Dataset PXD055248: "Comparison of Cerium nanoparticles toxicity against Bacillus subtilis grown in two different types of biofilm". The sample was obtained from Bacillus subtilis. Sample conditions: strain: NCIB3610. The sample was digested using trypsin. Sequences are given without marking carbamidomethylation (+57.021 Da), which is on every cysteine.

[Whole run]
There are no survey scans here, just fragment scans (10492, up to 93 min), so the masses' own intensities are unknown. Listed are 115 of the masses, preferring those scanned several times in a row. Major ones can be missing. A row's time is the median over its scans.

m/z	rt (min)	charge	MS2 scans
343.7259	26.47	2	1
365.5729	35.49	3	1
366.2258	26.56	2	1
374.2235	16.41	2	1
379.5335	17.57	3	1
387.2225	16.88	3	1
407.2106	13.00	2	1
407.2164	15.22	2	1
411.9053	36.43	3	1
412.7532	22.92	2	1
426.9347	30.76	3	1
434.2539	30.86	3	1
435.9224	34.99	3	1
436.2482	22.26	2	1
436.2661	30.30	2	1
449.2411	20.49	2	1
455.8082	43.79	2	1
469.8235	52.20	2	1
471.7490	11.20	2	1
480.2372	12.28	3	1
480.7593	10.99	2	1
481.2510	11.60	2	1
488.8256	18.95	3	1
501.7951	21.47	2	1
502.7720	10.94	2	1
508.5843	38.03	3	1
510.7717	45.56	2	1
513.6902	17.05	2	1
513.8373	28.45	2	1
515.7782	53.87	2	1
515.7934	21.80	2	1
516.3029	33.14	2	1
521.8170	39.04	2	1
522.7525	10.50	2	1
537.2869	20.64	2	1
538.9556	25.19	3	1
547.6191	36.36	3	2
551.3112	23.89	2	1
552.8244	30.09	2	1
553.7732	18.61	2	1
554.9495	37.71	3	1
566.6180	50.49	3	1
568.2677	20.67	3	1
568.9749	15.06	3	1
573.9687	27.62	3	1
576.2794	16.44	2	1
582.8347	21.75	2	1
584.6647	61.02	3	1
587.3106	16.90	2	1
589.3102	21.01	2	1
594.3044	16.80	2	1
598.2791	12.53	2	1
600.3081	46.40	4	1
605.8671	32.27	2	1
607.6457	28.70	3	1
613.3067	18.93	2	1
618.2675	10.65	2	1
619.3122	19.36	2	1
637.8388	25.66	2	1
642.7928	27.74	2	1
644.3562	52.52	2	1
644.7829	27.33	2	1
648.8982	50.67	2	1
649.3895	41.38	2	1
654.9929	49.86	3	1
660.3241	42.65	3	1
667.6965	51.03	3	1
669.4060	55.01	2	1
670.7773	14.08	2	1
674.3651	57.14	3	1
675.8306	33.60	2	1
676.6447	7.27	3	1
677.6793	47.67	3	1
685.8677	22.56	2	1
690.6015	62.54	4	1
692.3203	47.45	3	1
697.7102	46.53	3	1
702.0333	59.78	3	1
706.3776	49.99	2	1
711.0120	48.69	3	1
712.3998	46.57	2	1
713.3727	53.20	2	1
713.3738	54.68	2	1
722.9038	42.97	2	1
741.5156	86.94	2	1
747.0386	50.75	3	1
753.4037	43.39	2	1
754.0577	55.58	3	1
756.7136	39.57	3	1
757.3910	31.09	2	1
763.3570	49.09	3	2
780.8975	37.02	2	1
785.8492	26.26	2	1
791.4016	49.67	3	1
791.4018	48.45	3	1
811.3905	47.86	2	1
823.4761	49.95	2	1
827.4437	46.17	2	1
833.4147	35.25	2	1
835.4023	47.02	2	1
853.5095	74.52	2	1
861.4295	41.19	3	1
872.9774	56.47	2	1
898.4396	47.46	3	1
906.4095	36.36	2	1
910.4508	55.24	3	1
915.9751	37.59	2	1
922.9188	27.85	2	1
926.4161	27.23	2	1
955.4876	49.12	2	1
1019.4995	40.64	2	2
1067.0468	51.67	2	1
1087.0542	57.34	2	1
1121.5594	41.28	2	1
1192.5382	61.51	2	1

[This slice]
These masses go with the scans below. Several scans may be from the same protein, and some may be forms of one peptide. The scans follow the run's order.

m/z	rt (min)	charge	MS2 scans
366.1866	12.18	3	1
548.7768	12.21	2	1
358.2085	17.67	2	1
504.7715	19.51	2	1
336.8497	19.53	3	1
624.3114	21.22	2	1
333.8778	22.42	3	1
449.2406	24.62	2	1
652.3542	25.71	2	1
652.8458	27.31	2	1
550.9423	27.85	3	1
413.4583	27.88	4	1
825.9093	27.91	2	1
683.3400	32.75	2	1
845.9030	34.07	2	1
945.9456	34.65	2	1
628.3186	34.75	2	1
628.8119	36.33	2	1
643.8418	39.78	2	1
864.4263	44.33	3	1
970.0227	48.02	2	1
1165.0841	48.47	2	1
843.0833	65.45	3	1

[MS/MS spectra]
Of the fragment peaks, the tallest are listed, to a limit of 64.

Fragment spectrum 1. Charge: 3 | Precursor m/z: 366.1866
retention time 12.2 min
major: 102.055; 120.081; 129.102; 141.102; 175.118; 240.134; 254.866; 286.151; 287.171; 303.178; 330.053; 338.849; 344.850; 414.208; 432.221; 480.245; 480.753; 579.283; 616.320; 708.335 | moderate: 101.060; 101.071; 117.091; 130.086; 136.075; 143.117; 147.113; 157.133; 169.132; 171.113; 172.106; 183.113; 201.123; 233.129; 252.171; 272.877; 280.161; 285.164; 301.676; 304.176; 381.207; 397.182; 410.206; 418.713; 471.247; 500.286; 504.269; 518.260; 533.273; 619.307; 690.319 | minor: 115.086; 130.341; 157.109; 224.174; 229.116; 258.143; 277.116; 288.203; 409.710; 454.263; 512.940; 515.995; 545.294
Top hit: M(+15.99)LKEFEQR (high, 99%)
From: Trigger factor (tig, P80698)
Interpreted peaks: 101.071 [imm(Q)]; 102.055 [imm(E)]; 120.081 [imm(F)]; 157.109 [y1-H2O]; 175.118 [y1]; 233.129 [a2]; 285.164 [y2-H2O]; 286.151 [y2-NH3]; 303.178 [y2]; 344.850 [p-CH4SO³⁺]; 409.710 [y6-H2O²⁺]; 410.206 [y6-NH3²⁺]; 414.208 [y3-H2O]; 418.713 [y6²⁺]; 432.221 [y3]; 454.263 [b4-CH4SO]; 518.260 [b4]; 579.283 [y4]; 690.319 [y5-H2O]; 708.335 [y5]

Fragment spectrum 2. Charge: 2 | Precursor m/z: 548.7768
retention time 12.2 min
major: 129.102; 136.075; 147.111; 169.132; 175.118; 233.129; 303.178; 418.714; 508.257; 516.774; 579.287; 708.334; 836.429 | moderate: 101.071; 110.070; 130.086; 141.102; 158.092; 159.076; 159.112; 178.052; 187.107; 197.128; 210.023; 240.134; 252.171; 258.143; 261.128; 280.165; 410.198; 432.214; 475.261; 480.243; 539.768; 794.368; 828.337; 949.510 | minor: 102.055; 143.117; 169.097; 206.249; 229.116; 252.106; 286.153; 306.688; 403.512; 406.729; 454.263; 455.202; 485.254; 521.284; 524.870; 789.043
The same neutral mass as scan 1, in a different charge state and at about the same time. Recurring here: scan 1's y1, y2, y3, y4, y5 and y6²⁺.
Top hit: M(+15.99)LKEFEQR (high, 99%)
From: Trigger factor (tig, P80698)
Interpreted peaks: 101.071 [imm(Q)]; 102.055 [imm(E)]; 158.092 [y1-NH3]; 175.118 [y1]; 197.128 [b2-CH4SO]; 233.129 [a2]; 240.134 [internal-KE-H2O]; 258.143 [internal-KE]; 261.128 [b2]; 286.153 [y2-NH3]; 303.178 [y2]; 410.198 [y6-NH3²⁺]; 418.714 [y6²⁺]; 432.214 [y3]; 454.263 [b4-CH4SO]; 475.261 [y7²⁺]; 516.774 [p-CH4SO²⁺]; 539.768 [p-H2O²⁺]; 579.287 [y4]; 708.334 [y5]; 794.368 [b6]; 836.429 [y6]; 949.510 [y7]

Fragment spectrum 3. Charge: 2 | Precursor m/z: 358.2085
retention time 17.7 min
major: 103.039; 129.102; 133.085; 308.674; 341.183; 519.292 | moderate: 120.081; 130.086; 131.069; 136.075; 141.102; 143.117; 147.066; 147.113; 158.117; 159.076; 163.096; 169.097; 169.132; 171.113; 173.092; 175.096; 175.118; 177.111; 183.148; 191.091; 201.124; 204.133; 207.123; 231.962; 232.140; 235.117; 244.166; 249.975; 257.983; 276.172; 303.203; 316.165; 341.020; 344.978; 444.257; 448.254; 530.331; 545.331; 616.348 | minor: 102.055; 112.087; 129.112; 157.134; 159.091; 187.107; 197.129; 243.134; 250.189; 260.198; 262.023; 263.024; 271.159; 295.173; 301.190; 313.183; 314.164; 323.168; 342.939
Top hit: unknown

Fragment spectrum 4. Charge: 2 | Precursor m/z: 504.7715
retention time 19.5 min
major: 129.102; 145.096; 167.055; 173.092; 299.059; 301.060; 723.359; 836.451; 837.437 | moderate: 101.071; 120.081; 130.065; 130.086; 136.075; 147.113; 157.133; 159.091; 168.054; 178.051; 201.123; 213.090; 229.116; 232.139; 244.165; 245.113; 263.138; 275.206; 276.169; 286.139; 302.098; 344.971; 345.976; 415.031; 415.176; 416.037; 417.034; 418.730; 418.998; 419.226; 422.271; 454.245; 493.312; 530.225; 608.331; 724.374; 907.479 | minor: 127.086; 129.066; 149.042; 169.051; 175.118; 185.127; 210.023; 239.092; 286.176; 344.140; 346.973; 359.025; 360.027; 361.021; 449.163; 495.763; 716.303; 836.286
Top hit: TALDDAFKK (high, 99%)
From: Trigger factor (tig, P80698)
Interpreted peaks: 120.081 [imm(F)]; 129.102 [y1-H2O]; 130.086 [y1-NH3]; 145.096 [a2]; 147.113 [y1]; 157.133 [internal-AL-CO]; 173.092 [b2]; 185.127 [internal-AL]; 201.123 [internal-LD-CO]; 229.116 [internal-LD]; 275.206 [y2]; 276.169 [internal-FK]; 286.176 [b3]; 302.098 [internal-DDA]; 418.730 [y7²⁺]; 422.271 [y3]; 449.163 [internal-DDAF]; 454.245 [y8²⁺]; 493.312 [y4]; 495.763 [p-H2O²⁺]; 608.331 [y5]; 723.359 [y6]; 836.451 [y7]; 907.479 [y8]

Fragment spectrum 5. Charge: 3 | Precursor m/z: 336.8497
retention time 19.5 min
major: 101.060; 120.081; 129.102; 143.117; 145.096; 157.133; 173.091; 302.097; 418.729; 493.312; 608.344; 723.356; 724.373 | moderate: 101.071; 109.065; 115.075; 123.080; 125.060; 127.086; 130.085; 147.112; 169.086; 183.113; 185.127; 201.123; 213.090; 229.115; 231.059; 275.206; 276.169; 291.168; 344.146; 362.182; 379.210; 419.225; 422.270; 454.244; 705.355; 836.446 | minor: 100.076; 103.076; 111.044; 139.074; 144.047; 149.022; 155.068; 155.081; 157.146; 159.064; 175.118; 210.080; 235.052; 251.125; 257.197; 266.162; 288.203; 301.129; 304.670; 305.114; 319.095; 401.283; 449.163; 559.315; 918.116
The same neutral mass as scan 4, in a different charge state and at about the same time. Shared peaks include scan 4's y2, y3, y4, y5, y6, y7, y7²⁺ and y8²⁺.
Top hit: TALDDAFKK (high, 99%)
From: Trigger factor (tig, P80698)
Interpreted peaks: 120.081 [imm(F)]; 129.102 [y1-H2O]; 130.085 [y1-NH3]; 145.096 [a2]; 147.112 [y1]; 155.081 [b2-H2O]; 157.133 [internal-AL-CO]; 173.091 [b2]; 185.127 [internal-AL]; 201.123 [internal-LD-CO]; 229.115 [internal-LD]; 231.059 [internal-DD]; 257.197 [y2-H2O]; 275.206 [y2]; 276.169 [internal-FK]; 302.097 [internal-DDA]; 304.670 [y5²⁺]; 362.182 [y6²⁺]; 418.729 [y7²⁺]; 422.270 [y3]; 449.163 [internal-DDAF]; 454.244 [y8²⁺]; 493.312 [y4]; 608.344 [y5]; 705.355 [y6-H2O]; 723.356 [y6]; 836.446 [y7]

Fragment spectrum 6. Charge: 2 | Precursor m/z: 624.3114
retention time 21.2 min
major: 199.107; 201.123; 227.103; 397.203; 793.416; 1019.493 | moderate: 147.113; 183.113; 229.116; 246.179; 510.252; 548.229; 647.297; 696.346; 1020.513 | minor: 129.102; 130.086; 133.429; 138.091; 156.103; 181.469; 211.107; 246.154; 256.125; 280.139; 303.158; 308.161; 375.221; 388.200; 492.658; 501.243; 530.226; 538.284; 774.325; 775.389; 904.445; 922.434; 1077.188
Top hit: EVPEPGTYEVK (high, 99%)
From: Intracellular proteinase inhibitor (ipi, P39804)
Interpreted peaks: 129.102 [y1-H2O]; 130.086 [y1-NH3]; 147.113 [y1]; 201.123 [a2]; 211.107 [b2-H2O]; 229.116 [b2]; 246.179 [y2]; 256.125 [internal-PGT]; 308.161 [b3-H2O]; 375.221 [y3]; 388.200 [y7-H2O²⁺]; 397.203 [y7²⁺]; 501.243 [y9-H2O²⁺]; 510.252 [y9²⁺]; 538.284 [y4]; 548.229 [internal-PGTYE]; 647.297 [internal-PGTYEV]; 696.346 [y6]; 775.389 [y7-H2O]; 793.416 [y7]; 904.445 [y8-H2O]; 922.434 [y8]; 1019.493 [y9]

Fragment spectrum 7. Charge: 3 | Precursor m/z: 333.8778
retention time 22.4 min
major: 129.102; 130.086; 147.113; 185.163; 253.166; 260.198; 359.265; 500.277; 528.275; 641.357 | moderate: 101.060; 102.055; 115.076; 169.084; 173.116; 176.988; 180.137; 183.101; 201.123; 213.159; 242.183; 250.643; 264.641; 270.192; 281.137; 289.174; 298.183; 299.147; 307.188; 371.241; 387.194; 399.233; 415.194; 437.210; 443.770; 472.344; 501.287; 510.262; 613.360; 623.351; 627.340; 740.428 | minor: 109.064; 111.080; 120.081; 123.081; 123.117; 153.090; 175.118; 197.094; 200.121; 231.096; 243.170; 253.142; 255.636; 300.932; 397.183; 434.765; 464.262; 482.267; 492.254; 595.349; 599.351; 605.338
Top hit: LREELVLK (high, 99%)
From: Trigger factor (tig, P80698)
Interpreted peaks: 102.055 [imm(E)]; 129.102 [y1-H2O]; 130.086 [y1-NH3]; 147.113 [y1]; 180.137 [y3²⁺]; 185.163 [internal-LV-CO]; 200.121 [b3²⁺]; 213.159 [internal-LV]; 243.170 [y2-NH3]; 253.166 [b2-NH3]; 255.636 [b4-H2O²⁺]; 260.198 [y2]; 264.641 [b4²⁺]; 270.192 [b2]; 359.265 [y3]; 371.241 [a3]; 397.183 [internal-REE-H2O]; 399.233 [b3]; 415.194 [internal-REE]; 434.765 [y7-H2O²⁺]; 443.770 [y7²⁺]; 472.344 [y4]; 510.262 [b4-H2O]; 528.275 [b4]; 623.351 [b5-H2O]; 641.357 [b5]; 740.428 [b6]

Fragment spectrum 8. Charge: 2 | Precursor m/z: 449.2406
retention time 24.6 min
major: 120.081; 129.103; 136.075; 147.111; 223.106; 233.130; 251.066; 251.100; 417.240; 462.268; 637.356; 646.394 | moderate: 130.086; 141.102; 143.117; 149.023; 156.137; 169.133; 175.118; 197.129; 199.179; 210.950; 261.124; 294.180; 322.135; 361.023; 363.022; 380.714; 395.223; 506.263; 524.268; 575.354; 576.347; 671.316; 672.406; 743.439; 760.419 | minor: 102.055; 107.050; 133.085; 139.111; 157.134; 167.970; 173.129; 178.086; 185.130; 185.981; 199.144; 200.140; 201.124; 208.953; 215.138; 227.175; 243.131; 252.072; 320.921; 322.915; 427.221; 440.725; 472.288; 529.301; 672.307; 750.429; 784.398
Top hit: M(+15.99)IIETFK (high, 99%)
From: Ribulokinase (araB, P94524)
Interpreted peaks: 102.055 [imm(E)]; 120.081 [imm(F)]; 129.103 [y1-H2O]; 130.086 [y1-NH3]; 147.111 [y1]; 197.129 [b2-CH4SO]; 233.130 [a2]; 261.124 [b2]; 294.180 [y2]; 395.223 [y3]; 417.240 [p-CH4SO²⁺]; 440.725 [p-NH3²⁺]; 506.263 [y4-H2O]; 524.268 [y4]; 637.356 [y5]; 750.429 [y6]

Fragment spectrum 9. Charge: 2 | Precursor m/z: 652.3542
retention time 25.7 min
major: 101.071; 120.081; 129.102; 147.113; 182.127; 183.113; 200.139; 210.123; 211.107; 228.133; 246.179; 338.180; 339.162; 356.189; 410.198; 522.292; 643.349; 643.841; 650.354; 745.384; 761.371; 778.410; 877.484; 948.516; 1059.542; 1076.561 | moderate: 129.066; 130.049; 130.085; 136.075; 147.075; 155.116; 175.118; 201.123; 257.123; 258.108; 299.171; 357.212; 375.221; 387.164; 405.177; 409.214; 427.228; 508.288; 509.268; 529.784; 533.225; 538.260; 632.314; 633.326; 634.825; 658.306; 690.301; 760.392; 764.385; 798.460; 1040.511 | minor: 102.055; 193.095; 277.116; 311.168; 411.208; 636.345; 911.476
Top hit: QVQAVQQFEVK (high, 99%)
From: Intracellular proteinase inhibitor (ipi, P39804)
Interpreted peaks: 101.071 [a1]; 102.055 [imm(E)]; 120.081 [imm(F)]; 129.102 [y1-H2O]; 130.085 [y1-NH3]; 147.113 [y1]; 200.139 [a2]; 210.123 [b2-H2O]; 211.107 [b2-NH3]; 228.133 [b2]; 246.179 [y2]; 257.123 [internal-QQ]; 277.116 [internal-FE]; 299.171 [internal-VQA]; 338.180 [b3-H2O]; 339.162 [b3-NH3]; 356.189 [b3]; 357.212 [y3-H2O]; 375.221 [y3]; 387.164 [internal-QFE-H2O]; 405.177 [internal-QFE]; 409.214 [b4-H2O]; 410.198 [b4-NH3]; 427.228 [b4]; 508.288 [b5-H2O]; 509.268 [b5-NH3]; 522.292 [y4]; 529.784 [y9-H2O²⁺]; 633.326 [y5-NH3]; 636.345 [b6-H2O]; 643.349 [p-H2O²⁺]; 643.841 [p-NH3²⁺]; 650.354 [y5]; 760.392 [y6-H2O]; 761.371 [y6-NH3]; 778.410 [y6]; 877.484 [y7]; 911.476 [b8-H2O]; 948.516 [y8]; 1040.511 [b9-H2O]; 1059.542 [y9-NH3]; 1076.561 [y9]

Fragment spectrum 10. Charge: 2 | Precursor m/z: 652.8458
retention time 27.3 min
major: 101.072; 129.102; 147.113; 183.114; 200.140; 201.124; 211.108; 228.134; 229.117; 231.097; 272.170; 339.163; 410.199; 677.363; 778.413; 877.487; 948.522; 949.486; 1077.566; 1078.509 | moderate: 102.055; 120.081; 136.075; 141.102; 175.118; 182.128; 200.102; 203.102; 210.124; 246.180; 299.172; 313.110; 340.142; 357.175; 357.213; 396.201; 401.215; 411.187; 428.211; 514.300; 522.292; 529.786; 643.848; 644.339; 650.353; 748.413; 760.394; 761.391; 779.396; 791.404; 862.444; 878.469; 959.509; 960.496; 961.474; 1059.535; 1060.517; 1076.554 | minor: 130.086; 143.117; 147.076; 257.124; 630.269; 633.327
Against scan 9, the neutral mass is about 0.98 Da heavier. Shared peaks include scan 9's b2, y1, y2, y4, y5, y6, y7 and y8. Shifted by that mass: that scan's b3 to 357.175, b4 to 428.211, y9 to 1077.566.
Top hit: QVQ(+0.98)AVQQFEVK (fairly high, 90%); alternatively Q(+0.98)VQAVQQFEVK (very low, 5%)
From: Intracellular proteinase inhibitor (ipi, P39804)
Interpreted peaks for the first candidate: 101.072 [a1]; 102.055 [imm(E)]; 120.081 [imm(F)]; 129.102 [y1-H2O]; 130.086 [y1-NH3]; 147.113 [y1]; 200.140 [a2]; 201.124 [internal-VQ(+0.98)-CO]; 210.124 [b2-H2O]; 211.108 [b2-NH3]; 228.134 [b2]; 229.117 [internal-VQ(+0.98)]; 246.180 [y2]; 257.124 [internal-QQ]; 299.172 [internal-AVQ]; 339.163 [b3-H2O]; 357.175 [b3]; 357.213 [y3-H2O]; 410.199 [b4-H2O]; 411.187 [b4-NH3]; 428.211 [b4]; 522.292 [y4]; 633.327 [y5-NH3]; 643.848 [p-H2O²⁺]; 644.339 [p-NH3²⁺]; 650.353 [y5]; 760.394 [y6-H2O]; 761.391 [y6-NH3]; 778.413 [y6]; 877.487 [y7]; 948.522 [y8]; 1059.535 [y9-H2O]; 1060.517 [y9-NH3]; 1077.566 [y9]

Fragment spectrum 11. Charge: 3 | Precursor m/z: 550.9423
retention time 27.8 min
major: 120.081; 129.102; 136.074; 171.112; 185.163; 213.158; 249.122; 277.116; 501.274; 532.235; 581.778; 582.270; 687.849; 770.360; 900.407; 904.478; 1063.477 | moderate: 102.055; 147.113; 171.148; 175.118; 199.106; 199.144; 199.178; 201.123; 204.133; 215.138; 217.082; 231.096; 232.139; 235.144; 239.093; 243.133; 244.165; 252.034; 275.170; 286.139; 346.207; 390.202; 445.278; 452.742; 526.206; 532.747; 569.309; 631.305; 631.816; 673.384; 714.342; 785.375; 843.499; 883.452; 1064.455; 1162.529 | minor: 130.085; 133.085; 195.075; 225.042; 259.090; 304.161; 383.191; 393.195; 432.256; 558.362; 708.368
Top hit: FELVVYDSEHKER (high, 99%)
From: Intracellular proteinase inhibitor (ipi, P39804)
Interpreted peaks: 102.055 [imm(E)]; 120.081 [imm(F)]; 136.074 [imm(Y)]; 171.148 [internal-VV-CO]; 175.118 [y1]; 185.163 [internal-LV-CO]; 199.144 [internal-VV]; 213.158 [internal-LV]; 215.138 [internal-EL-CO]; 217.082 [internal-SE]; 243.133 [internal-EL]; 249.122 [a2]; 277.116 [b2]; 304.161 [y2]; 390.202 [b3]; 393.195 [y6²⁺]; 432.256 [y3]; 532.235 [y8²⁺]; 569.309 [y4]; 581.778 [y9²⁺]; 631.305 [y10²⁺]; 687.849 [y11²⁺]; 785.375 [y6]; 900.407 [y7]; 1063.477 [y8]; 1162.529 [y9]

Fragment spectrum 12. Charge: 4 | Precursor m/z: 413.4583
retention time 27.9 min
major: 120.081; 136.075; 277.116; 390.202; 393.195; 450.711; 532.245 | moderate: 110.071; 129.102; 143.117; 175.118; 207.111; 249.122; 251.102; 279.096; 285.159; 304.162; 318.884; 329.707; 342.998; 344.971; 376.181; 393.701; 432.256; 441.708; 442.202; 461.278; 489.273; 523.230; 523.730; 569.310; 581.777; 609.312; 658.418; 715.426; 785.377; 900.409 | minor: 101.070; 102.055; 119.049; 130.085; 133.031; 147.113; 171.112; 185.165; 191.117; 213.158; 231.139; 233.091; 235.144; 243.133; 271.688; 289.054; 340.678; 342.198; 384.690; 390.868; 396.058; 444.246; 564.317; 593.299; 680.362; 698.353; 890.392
Same neutral mass as scan 11, in a different charge state and at about the same time. The peaks in common include that scan's y2, y3, y4, y6, y6²⁺, y7, y8²⁺ and y9²⁺.
Top hit: FELVVYDSEHKER (high, 99%)
From: Intracellular proteinase inhibitor (ipi, P39804)
Interpreted peaks: 102.055 [imm(E)]; 110.071 [imm(H)]; 120.081 [imm(F)]; 136.075 [imm(Y)]; 175.118 [y1]; 185.165 [internal-LV-CO]; 213.158 [internal-LV]; 243.133 [internal-EL]; 249.122 [a2]; 251.102 [internal-YD-CO]; 277.116 [b2]; 279.096 [internal-YD]; 285.159 [y4²⁺]; 304.162 [y2]; 340.678 [y5-H2O²⁺]; 342.198 [internal-ELV]; 384.690 [y6-NH3²⁺]; 390.202 [b3]; 393.195 [y6²⁺]; 432.256 [y3]; 441.708 [y7-H2O²⁺]; 442.202 [y7-NH3²⁺]; 450.711 [y7²⁺]; 489.273 [b4]; 523.230 [y8-H2O²⁺]; 523.730 [y8-NH3²⁺]; 532.245 [y8²⁺]; 569.310 [y4]; 581.777 [y9²⁺]; 698.353 [y5]; 785.377 [y6]; 900.409 [y7]

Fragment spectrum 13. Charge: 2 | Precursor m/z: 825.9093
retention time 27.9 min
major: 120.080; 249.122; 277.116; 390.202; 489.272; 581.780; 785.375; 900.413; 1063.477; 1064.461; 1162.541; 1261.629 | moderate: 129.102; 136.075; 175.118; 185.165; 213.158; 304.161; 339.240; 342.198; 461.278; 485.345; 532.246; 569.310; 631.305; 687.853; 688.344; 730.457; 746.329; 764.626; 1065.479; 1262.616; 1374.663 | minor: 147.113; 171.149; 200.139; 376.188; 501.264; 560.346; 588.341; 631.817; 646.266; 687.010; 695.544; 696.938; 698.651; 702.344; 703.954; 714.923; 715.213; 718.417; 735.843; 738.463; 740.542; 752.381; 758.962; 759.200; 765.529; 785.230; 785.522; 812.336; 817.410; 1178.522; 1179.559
The same neutral mass as scan 12, in a different charge state and at about the same time. Recurring here: scan 12's b4, y1, y2, y4, y6, y7, y8²⁺ and y9²⁺.
Top hit: FELVVYDSEHKER (high, 99%)
From: Intracellular proteinase inhibitor (ipi, P39804)
Interpreted peaks: 120.080 [imm(F)]; 136.075 [imm(Y)]; 175.118 [y1]; 185.165 [internal-LV-CO]; 213.158 [internal-LV]; 249.122 [a2]; 277.116 [b2]; 304.161 [y2]; 390.202 [b3]; 461.278 [a4]; 489.272 [b4]; 532.246 [y8²⁺]; 560.346 [a5]; 569.310 [y4]; 581.780 [y9²⁺]; 588.341 [b5]; 631.305 [y10²⁺]; 687.853 [y11²⁺]; 752.381 [y12²⁺]; 785.375 [y6]; 817.410 [p-NH3²⁺]; 900.413 [y7]; 1063.477 [y8]; 1162.541 [y9]; 1261.629 [y10]

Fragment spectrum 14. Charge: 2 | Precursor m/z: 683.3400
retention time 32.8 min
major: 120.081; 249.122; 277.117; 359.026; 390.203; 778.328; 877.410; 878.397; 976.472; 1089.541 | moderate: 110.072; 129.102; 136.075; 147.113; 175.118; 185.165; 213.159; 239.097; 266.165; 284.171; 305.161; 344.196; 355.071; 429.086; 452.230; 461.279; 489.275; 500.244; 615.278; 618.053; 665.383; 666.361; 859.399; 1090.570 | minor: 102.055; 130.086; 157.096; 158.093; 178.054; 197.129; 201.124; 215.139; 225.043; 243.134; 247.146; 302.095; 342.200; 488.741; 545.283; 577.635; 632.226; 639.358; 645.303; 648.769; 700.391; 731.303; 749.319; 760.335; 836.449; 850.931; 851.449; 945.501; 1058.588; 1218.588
Relative to scan 13, this peptide measures about 285.14 Da lighter. Recurring here: that scan's b2, b3 and b4. Shifted by that mass: scan 13's y4 to 284.171 (y2 here), y6 to 500.244 (y4 here), y7 to 615.278 (y5 here), y8 to 778.328 (y6 here), y9 to 877.410 (y7 here).
Top hit: FELVVYDSEHK (high, 99%)
From: Intracellular proteinase inhibitor (ipi, P39804)
Interpreted peaks: 102.055 [imm(E)]; 110.072 [imm(H)]; 120.081 [imm(F)]; 129.102 [y1-H2O]; 130.086 [y1-NH3]; 136.075 [imm(Y)]; 147.113 [y1]; 185.165 [internal-LV-CO]; 213.159 [internal-LV]; 215.139 [internal-EL-CO]; 243.134 [internal-EL]; 249.122 [a2]; 277.117 [b2]; 284.171 [y2]; 342.200 [internal-ELV]; 390.203 [b3]; 461.279 [a4]; 488.741 [y8²⁺]; 489.275 [b4]; 500.244 [y4]; 545.283 [y9²⁺]; 615.278 [y5]; 760.335 [y6-H2O]; 778.328 [y6]; 859.399 [y7-H2O]; 877.410 [y7]; 976.472 [y8]; 1089.541 [y9]; 1218.588 [y10]

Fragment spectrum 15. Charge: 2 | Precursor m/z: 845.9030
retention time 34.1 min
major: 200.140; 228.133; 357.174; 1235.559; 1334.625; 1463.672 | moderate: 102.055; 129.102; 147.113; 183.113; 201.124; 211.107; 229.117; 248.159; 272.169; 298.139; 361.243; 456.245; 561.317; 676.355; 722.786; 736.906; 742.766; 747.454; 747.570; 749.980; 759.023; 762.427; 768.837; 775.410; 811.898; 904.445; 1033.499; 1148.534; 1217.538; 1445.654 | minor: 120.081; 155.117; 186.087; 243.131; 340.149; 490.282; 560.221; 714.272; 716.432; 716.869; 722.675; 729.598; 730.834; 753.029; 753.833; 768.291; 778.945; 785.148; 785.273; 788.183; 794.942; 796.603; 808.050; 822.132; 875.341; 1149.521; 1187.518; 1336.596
Top hit: NLEVSDEEVDAELTK (high, 99%)
From: Trigger factor (tig, P80698)
Interpreted peaks: 102.055 [imm(E)]; 129.102 [y1-H2O]; 147.113 [y1]; 200.140 [a2]; 201.124 [internal-EV-CO]; 211.107 [b2-NH3]; 228.133 [b2]; 229.117 [internal-EV]; 243.131 [internal-LE]; 248.159 [y2]; 340.149 [b3-NH3]; 357.174 [b3]; 361.243 [y3]; 456.245 [b4]; 490.282 [y4]; 561.317 [y5]; 676.355 [y6]; 775.410 [y7]; 904.445 [y8]; 1033.499 [y9]; 1148.534 [y10]; 1217.538 [y11-H2O]; 1235.559 [y11]; 1334.625 [y12]; 1445.654 [y13-H2O]; 1463.672 [y13]

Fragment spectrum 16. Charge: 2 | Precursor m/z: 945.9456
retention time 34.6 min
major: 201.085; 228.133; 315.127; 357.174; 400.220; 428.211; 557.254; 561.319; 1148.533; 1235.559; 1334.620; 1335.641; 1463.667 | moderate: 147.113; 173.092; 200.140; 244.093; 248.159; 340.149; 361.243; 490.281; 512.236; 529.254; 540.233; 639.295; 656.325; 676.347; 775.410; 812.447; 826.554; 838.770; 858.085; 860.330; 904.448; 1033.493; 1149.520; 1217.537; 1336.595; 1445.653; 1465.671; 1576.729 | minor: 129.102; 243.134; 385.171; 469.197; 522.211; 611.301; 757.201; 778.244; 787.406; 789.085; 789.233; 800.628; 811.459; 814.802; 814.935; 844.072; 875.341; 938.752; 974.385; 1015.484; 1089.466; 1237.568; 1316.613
Compared with scan 15, this peptide measures about 200.09 Da heavier. Recurring here: that scan's y6, y7, y8, y9, y10, y11, y12 and y13. Shifted by that mass: scan 15's b2 to 428.211 (b4 here), b3 to 557.254 (b5 here), b4 to 656.325 (b6 here).
Top hit: AENLEVSDEEVDAELTK (high, 99%)
From: Trigger factor (tig, P80698)
Interpreted peaks: 129.102 [y1-H2O]; 147.113 [y1]; 173.092 [a2]; 200.140 [internal-NL-CO]; 201.085 [b2]; 228.133 [internal-NL]; 243.134 [internal-LE]; 244.093 [internal-EN]; 248.159 [y2]; 315.127 [b3]; 357.174 [internal-ENL]; 361.243 [y3]; 428.211 [b4]; 490.281 [y4]; 529.254 [a5]; 540.233 [b5-NH3]; 557.254 [b5]; 561.319 [y5]; 639.295 [b6-NH3]; 656.325 [b6]; 676.347 [y6]; 775.410 [y7]; 904.448 [y8]; 1015.484 [y9-H2O]; 1033.493 [y9]; 1148.533 [y10]; 1217.537 [y11-H2O]; 1235.559 [y11]; 1316.613 [y12-H2O]; 1334.620 [y12]; 1445.653 [y13-H2O]; 1463.667 [y13]; 1576.729 [y14]

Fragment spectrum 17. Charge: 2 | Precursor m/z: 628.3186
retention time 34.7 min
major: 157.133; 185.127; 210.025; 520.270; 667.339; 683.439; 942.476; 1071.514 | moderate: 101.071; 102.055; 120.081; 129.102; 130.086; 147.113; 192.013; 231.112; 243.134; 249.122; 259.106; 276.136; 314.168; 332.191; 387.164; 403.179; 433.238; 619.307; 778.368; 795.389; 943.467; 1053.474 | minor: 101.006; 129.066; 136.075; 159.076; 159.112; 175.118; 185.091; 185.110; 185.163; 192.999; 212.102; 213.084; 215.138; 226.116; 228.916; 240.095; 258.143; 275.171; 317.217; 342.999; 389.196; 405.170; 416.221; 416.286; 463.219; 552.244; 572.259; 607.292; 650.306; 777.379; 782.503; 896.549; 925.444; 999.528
Top hit: AIEFQFSTGQK (high, 99%)
From: Intracellular proteinase inhibitor (ipi, P39804)
Interpreted peaks: 101.071 [imm(Q)]; 102.055 [imm(E)]; 120.081 [imm(F)]; 129.102 [y1-H2O]; 130.086 [y1-NH3]; 147.113 [y1]; 157.133 [a2]; 159.076 [internal-TG]; 185.127 [b2]; 215.138 [internal-IE-CO]; 243.134 [internal-IE]; 258.143 [y2-NH3]; 275.171 [y2]; 276.136 [internal-FQ]; 314.168 [b3]; 332.191 [y3]; 389.196 [y7-H2O²⁺]; 416.221 [y4-NH3]; 433.238 [y4]; 463.219 [y8-NH3²⁺]; 520.270 [y5]; 552.244 [internal-EFQF]; 619.307 [p-H2O²⁺]; 650.306 [y6-NH3]; 667.339 [y6]; 777.379 [y7-H2O]; 778.368 [y7-NH3]; 795.389 [y7]; 925.444 [y8-NH3]; 942.476 [y8]; 1071.514 [y9]

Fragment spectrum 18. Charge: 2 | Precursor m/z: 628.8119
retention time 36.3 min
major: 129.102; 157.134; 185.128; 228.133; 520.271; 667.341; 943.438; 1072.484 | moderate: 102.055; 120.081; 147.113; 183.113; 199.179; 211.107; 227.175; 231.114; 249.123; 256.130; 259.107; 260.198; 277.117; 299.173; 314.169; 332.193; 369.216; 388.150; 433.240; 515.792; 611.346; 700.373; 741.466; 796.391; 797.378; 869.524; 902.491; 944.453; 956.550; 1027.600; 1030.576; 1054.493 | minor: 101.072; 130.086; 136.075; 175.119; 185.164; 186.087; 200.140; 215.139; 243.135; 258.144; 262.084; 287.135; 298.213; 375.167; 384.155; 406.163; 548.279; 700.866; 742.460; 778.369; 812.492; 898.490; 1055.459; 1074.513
Relative to scan 17, this peptide measures about 0.99 Da heavier. Recurring here: scan 17's b2, b3, y1, y3, y4, y5 and y6. Shifted by that mass: that scan's y7 to 796.391, y9 to 1072.484.
Top hit: AIEFQ(+0.98)FSTGQK (high, 99%)
From: Intracellular proteinase inhibitor (ipi, P39804)
Interpreted peaks: 101.072 [imm(Q)]; 102.055 [imm(E)]; 120.081 [imm(F)]; 129.102 [y1-H2O]; 130.086 [y1-NH3]; 147.113 [y1]; 157.134 [a2]; 185.128 [b2]; 186.087 [internal-GQ]; 215.139 [internal-IE-CO]; 243.135 [internal-IE]; 249.123 [internal-EF-CO]; 258.144 [y2-NH3]; 259.107 [internal-EF-H2O]; 277.117 [internal-EF]; 287.135 [internal-TGQ]; 314.169 [b3]; 332.193 [y3]; 388.150 [internal-EFQ(+0.98)-H2O]; 406.163 [internal-EFQ(+0.98)]; 433.240 [y4]; 520.271 [y5]; 667.341 [y6]; 778.369 [y7-H2O]; 796.391 [y7]; 943.438 [y8]; 1054.493 [y9-H2O]; 1055.459 [y9-NH3]; 1072.484 [y9]

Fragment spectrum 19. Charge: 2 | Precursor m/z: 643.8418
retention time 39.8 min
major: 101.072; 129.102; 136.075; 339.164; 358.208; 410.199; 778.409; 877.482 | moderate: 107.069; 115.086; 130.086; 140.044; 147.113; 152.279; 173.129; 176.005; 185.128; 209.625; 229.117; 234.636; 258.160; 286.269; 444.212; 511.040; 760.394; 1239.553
Against scan 9, the neutral mass is about 17.02 Da lighter. Shared peaks include scan 9's y1, y6 and y7. Moved by the same mass: that scan's b3 to 339.164, b4 to 410.199.
Top hit: (-17.03)-QVQAVQQFEVK (fairly high, 90%)
From: Intracellular proteinase inhibitor (ipi, P39804)
Interpreted peaks: 101.072 [imm(Q)]; 129.102 [y1-H2O]; 130.086 [y1-NH3]; 147.113 [y1]; 339.164 [b3]; 410.199 [b4]; 760.394 [y6-H2O]; 778.409 [y6]; 877.482 [y7]

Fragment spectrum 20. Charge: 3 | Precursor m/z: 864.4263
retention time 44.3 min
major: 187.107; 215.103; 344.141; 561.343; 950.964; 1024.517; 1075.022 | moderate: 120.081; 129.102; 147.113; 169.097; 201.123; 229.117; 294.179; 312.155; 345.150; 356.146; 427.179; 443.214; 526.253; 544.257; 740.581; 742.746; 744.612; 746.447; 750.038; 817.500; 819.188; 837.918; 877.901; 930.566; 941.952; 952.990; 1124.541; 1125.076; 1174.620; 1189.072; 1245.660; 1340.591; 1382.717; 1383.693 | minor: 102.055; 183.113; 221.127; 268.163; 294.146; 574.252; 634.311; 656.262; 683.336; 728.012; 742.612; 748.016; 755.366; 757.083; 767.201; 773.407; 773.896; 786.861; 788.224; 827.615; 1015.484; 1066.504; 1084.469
Top hit: DVEVTFPEEYHAEDLAGKPAVFK (high, 99%)
From: Trigger factor (tig, P80698)
Interpreted peaks: 102.055 [imm(E)]; 120.081 [imm(F)]; 129.102 [y1-H2O]; 147.113 [y1]; 169.097 [internal-PA]; 183.113 [internal-VT-H2O]; 187.107 [a2]; 201.123 [internal-VT]; 215.103 [b2]; 229.117 [internal-VE]; 268.163 [internal-PAV]; 294.179 [y2]; 344.141 [b3]; 443.214 [b4]; 526.253 [b5-H2O]; 544.257 [b5]; 561.343 [y5]; 656.262 [internal-PEEYH]; 746.447 [y7]; 750.038 [y20³⁺]; 773.407 [y14²⁺]; 817.500 [y8]; 837.918 [y15²⁺]; 930.566 [y9]; 941.952 [y17-H2O²⁺]; 950.964 [y17²⁺]; 1015.484 [y18-H2O²⁺]; 1024.517 [y18²⁺]; 1066.504 [y19-NH3²⁺]; 1075.022 [y19²⁺]; 1124.541 [y20²⁺]; 1174.620 [y11]; 1189.072 [y21²⁺]; 1245.660 [y12]; 1382.717 [y13]

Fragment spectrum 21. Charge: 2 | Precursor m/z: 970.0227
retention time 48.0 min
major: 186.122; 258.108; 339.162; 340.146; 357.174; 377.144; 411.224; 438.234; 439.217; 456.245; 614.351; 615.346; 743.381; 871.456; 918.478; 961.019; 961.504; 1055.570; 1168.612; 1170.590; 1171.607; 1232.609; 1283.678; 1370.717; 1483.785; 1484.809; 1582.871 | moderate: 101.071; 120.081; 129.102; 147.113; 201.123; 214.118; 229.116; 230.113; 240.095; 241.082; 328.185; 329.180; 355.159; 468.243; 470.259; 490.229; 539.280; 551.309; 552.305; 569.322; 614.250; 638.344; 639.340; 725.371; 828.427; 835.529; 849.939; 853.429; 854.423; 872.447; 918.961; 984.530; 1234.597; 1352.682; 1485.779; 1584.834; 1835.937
Top hit: QEVVLSIDAIQEPEQIK (high, 99%)
From: Intracellular proteinase inhibitor (ipi, P39804)
Interpreted peaks: 101.071 [a1]; 129.102 [y1-H2O]; 147.113 [y1]; 201.123 [internal-LS]; 229.116 [internal-EV]; 230.113 [a2]; 240.095 [b2-H2O]; 241.082 [b2-NH3]; 258.108 [b2]; 328.185 [internal-EVV]; 329.180 [a3]; 339.162 [b3-H2O]; 340.146 [b3-NH3]; 355.159 [internal-QEP]; 357.174 [b3]; 438.234 [b4-H2O]; 439.217 [b4-NH3]; 456.245 [b4]; 468.243 [internal-IQEP]; 551.309 [b5-H2O]; 552.305 [b5-NH3]; 569.322 [b5]; 614.351 [y5]; 638.344 [b6-H2O]; 639.340 [b6-NH3]; 725.371 [y6-H2O]; 743.381 [y6]; 853.429 [y7-H2O]; 854.423 [y7-NH3]; 871.456 [y7]; 961.019 [p-H2O²⁺]; 961.504 [p-NH3²⁺]; 984.530 [y8]; 1055.570 [y9]; 1170.590 [y10]; 1283.678 [y11]; 1352.682 [y12-H2O]; 1370.717 [y12]; 1483.785 [y13]; 1582.871 [y14]

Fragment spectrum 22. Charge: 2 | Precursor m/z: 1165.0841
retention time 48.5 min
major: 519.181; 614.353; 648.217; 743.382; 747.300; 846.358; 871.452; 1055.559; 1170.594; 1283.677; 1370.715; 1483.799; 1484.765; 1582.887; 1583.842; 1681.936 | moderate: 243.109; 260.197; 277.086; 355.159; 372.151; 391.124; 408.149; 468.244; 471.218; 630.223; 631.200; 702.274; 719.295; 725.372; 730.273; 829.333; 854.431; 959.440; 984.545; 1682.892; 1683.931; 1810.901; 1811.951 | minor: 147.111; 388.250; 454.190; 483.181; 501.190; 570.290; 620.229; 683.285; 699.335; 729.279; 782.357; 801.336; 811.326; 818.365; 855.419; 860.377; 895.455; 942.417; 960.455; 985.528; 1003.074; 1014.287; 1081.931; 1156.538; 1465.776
Compared with scan 21, this peptide measures about 390.12 Da heavier. The peaks in common include that scan's y7, y8, y9, y10, y11, y12, y13 and y14. Moved by the same mass: that scan's b2 to 648.217 (b5 here), b3 to 747.300 (b6 here), b4 to 846.358 (b7 here), b5 to 959.440 (b8 here).
Top hit: M(+15.99)ENQEVVLSIDAIQEPEQIK (high, 99%)
From: Intracellular proteinase inhibitor (ipi, P39804)
Interpreted peaks: 147.111 [y1]; 243.109 [internal-NQ]; 260.197 [y2]; 277.086 [b2]; 355.159 [internal-QEP]; 372.151 [internal-ENQ]; 388.250 [y3]; 391.124 [b3]; 468.244 [internal-IQEP]; 471.218 [internal-NQEV]; 501.190 [internal-ENQE]; 519.181 [b4]; 614.353 [y5]; 620.229 [a5]; 630.223 [b5-H2O]; 631.200 [b5-NH3]; 648.217 [b5]; 719.295 [a6]; 725.372 [y6-H2O]; 729.279 [b6-H2O]; 730.273 [b6-NH3]; 743.382 [y6]; 747.300 [b6]; 818.365 [a7]; 829.333 [b7-NH3]; 846.358 [b7]; 854.431 [y7-NH3]; 871.452 [y7]; 942.417 [b8-NH3]; 959.440 [b8]; 984.545 [y8]; 1055.559 [y9]; 1170.594 [y10]; 1283.677 [y11]; 1370.715 [y12]; 1465.776 [y13-H2O]; 1483.799 [y13]; 1582.887 [y14]; 1681.936 [y15]

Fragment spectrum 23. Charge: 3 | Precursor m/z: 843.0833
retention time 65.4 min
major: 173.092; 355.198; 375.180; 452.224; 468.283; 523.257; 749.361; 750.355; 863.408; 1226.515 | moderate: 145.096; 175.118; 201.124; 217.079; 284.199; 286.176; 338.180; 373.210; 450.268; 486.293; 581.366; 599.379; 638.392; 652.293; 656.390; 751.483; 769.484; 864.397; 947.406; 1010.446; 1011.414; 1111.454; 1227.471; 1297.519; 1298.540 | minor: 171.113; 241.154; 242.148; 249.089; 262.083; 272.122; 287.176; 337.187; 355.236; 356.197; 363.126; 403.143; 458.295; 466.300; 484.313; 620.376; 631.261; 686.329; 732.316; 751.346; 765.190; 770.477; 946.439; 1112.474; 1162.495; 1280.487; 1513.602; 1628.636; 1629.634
Top hit: none found

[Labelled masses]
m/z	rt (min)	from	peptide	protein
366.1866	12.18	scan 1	M(+15.99)LKEFEQR	tig
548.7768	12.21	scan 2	M(+15.99)LKEFEQR	tig
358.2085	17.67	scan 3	no label	-
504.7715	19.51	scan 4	TALDDAFKK	tig
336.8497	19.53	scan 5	TALDDAFKK	tig
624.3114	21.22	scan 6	EVPEPGTYEVK	ipi
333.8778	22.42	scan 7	LREELVLK	tig
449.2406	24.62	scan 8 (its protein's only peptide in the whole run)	M(+15.99)IIETFK	araB (rests on one peptide)
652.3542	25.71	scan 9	QVQAVQQFEVK	ipi
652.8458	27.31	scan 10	QVQ(+0.98)AVQQFEVK (site uncertain)	ipi
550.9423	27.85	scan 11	FELVVYDSEHKER	ipi
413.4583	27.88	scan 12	FELVVYDSEHKER	ipi
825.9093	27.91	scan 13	FELVVYDSEHKER	ipi
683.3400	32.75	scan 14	FELVVYDSEHK	ipi
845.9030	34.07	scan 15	NLEVSDEEVDAELTK	tig
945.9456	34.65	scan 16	AENLEVSDEEVDAELTK	tig
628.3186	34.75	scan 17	AIEFQFSTGQK	ipi
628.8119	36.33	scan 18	AIEFQ(+0.98)FSTGQK	ipi
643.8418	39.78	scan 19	(-17.03)-QVQAVQQFEVK	ipi
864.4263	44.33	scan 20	DVEVTFPEEYHAEDLAGKPAVFK	tig
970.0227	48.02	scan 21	QEVVLSIDAIQEPEQIK	ipi
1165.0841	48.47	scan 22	M(+15.99)ENQEVVLSIDAIQEPEQIK	ipi
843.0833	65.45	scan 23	no label	-

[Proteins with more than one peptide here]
- Scans 1, 2, 4, 5, 7, 15, 16 and 20: 6 peptides of Trigger factor (tig, P80698). These scans cover residues 26-34, 214-236, 288-295, 316-323 and 369-385 of its 424 residues.
- Scans 6, 9, 10, 11, 12, 13, 14, 17, 18, 19, 21 and 22: 7 peptides of Intracellular proteinase inhibitor (ipi, P39804). These scans cover residues 1-20, 32-55, 87-97 and 109-119 of its 119 residues.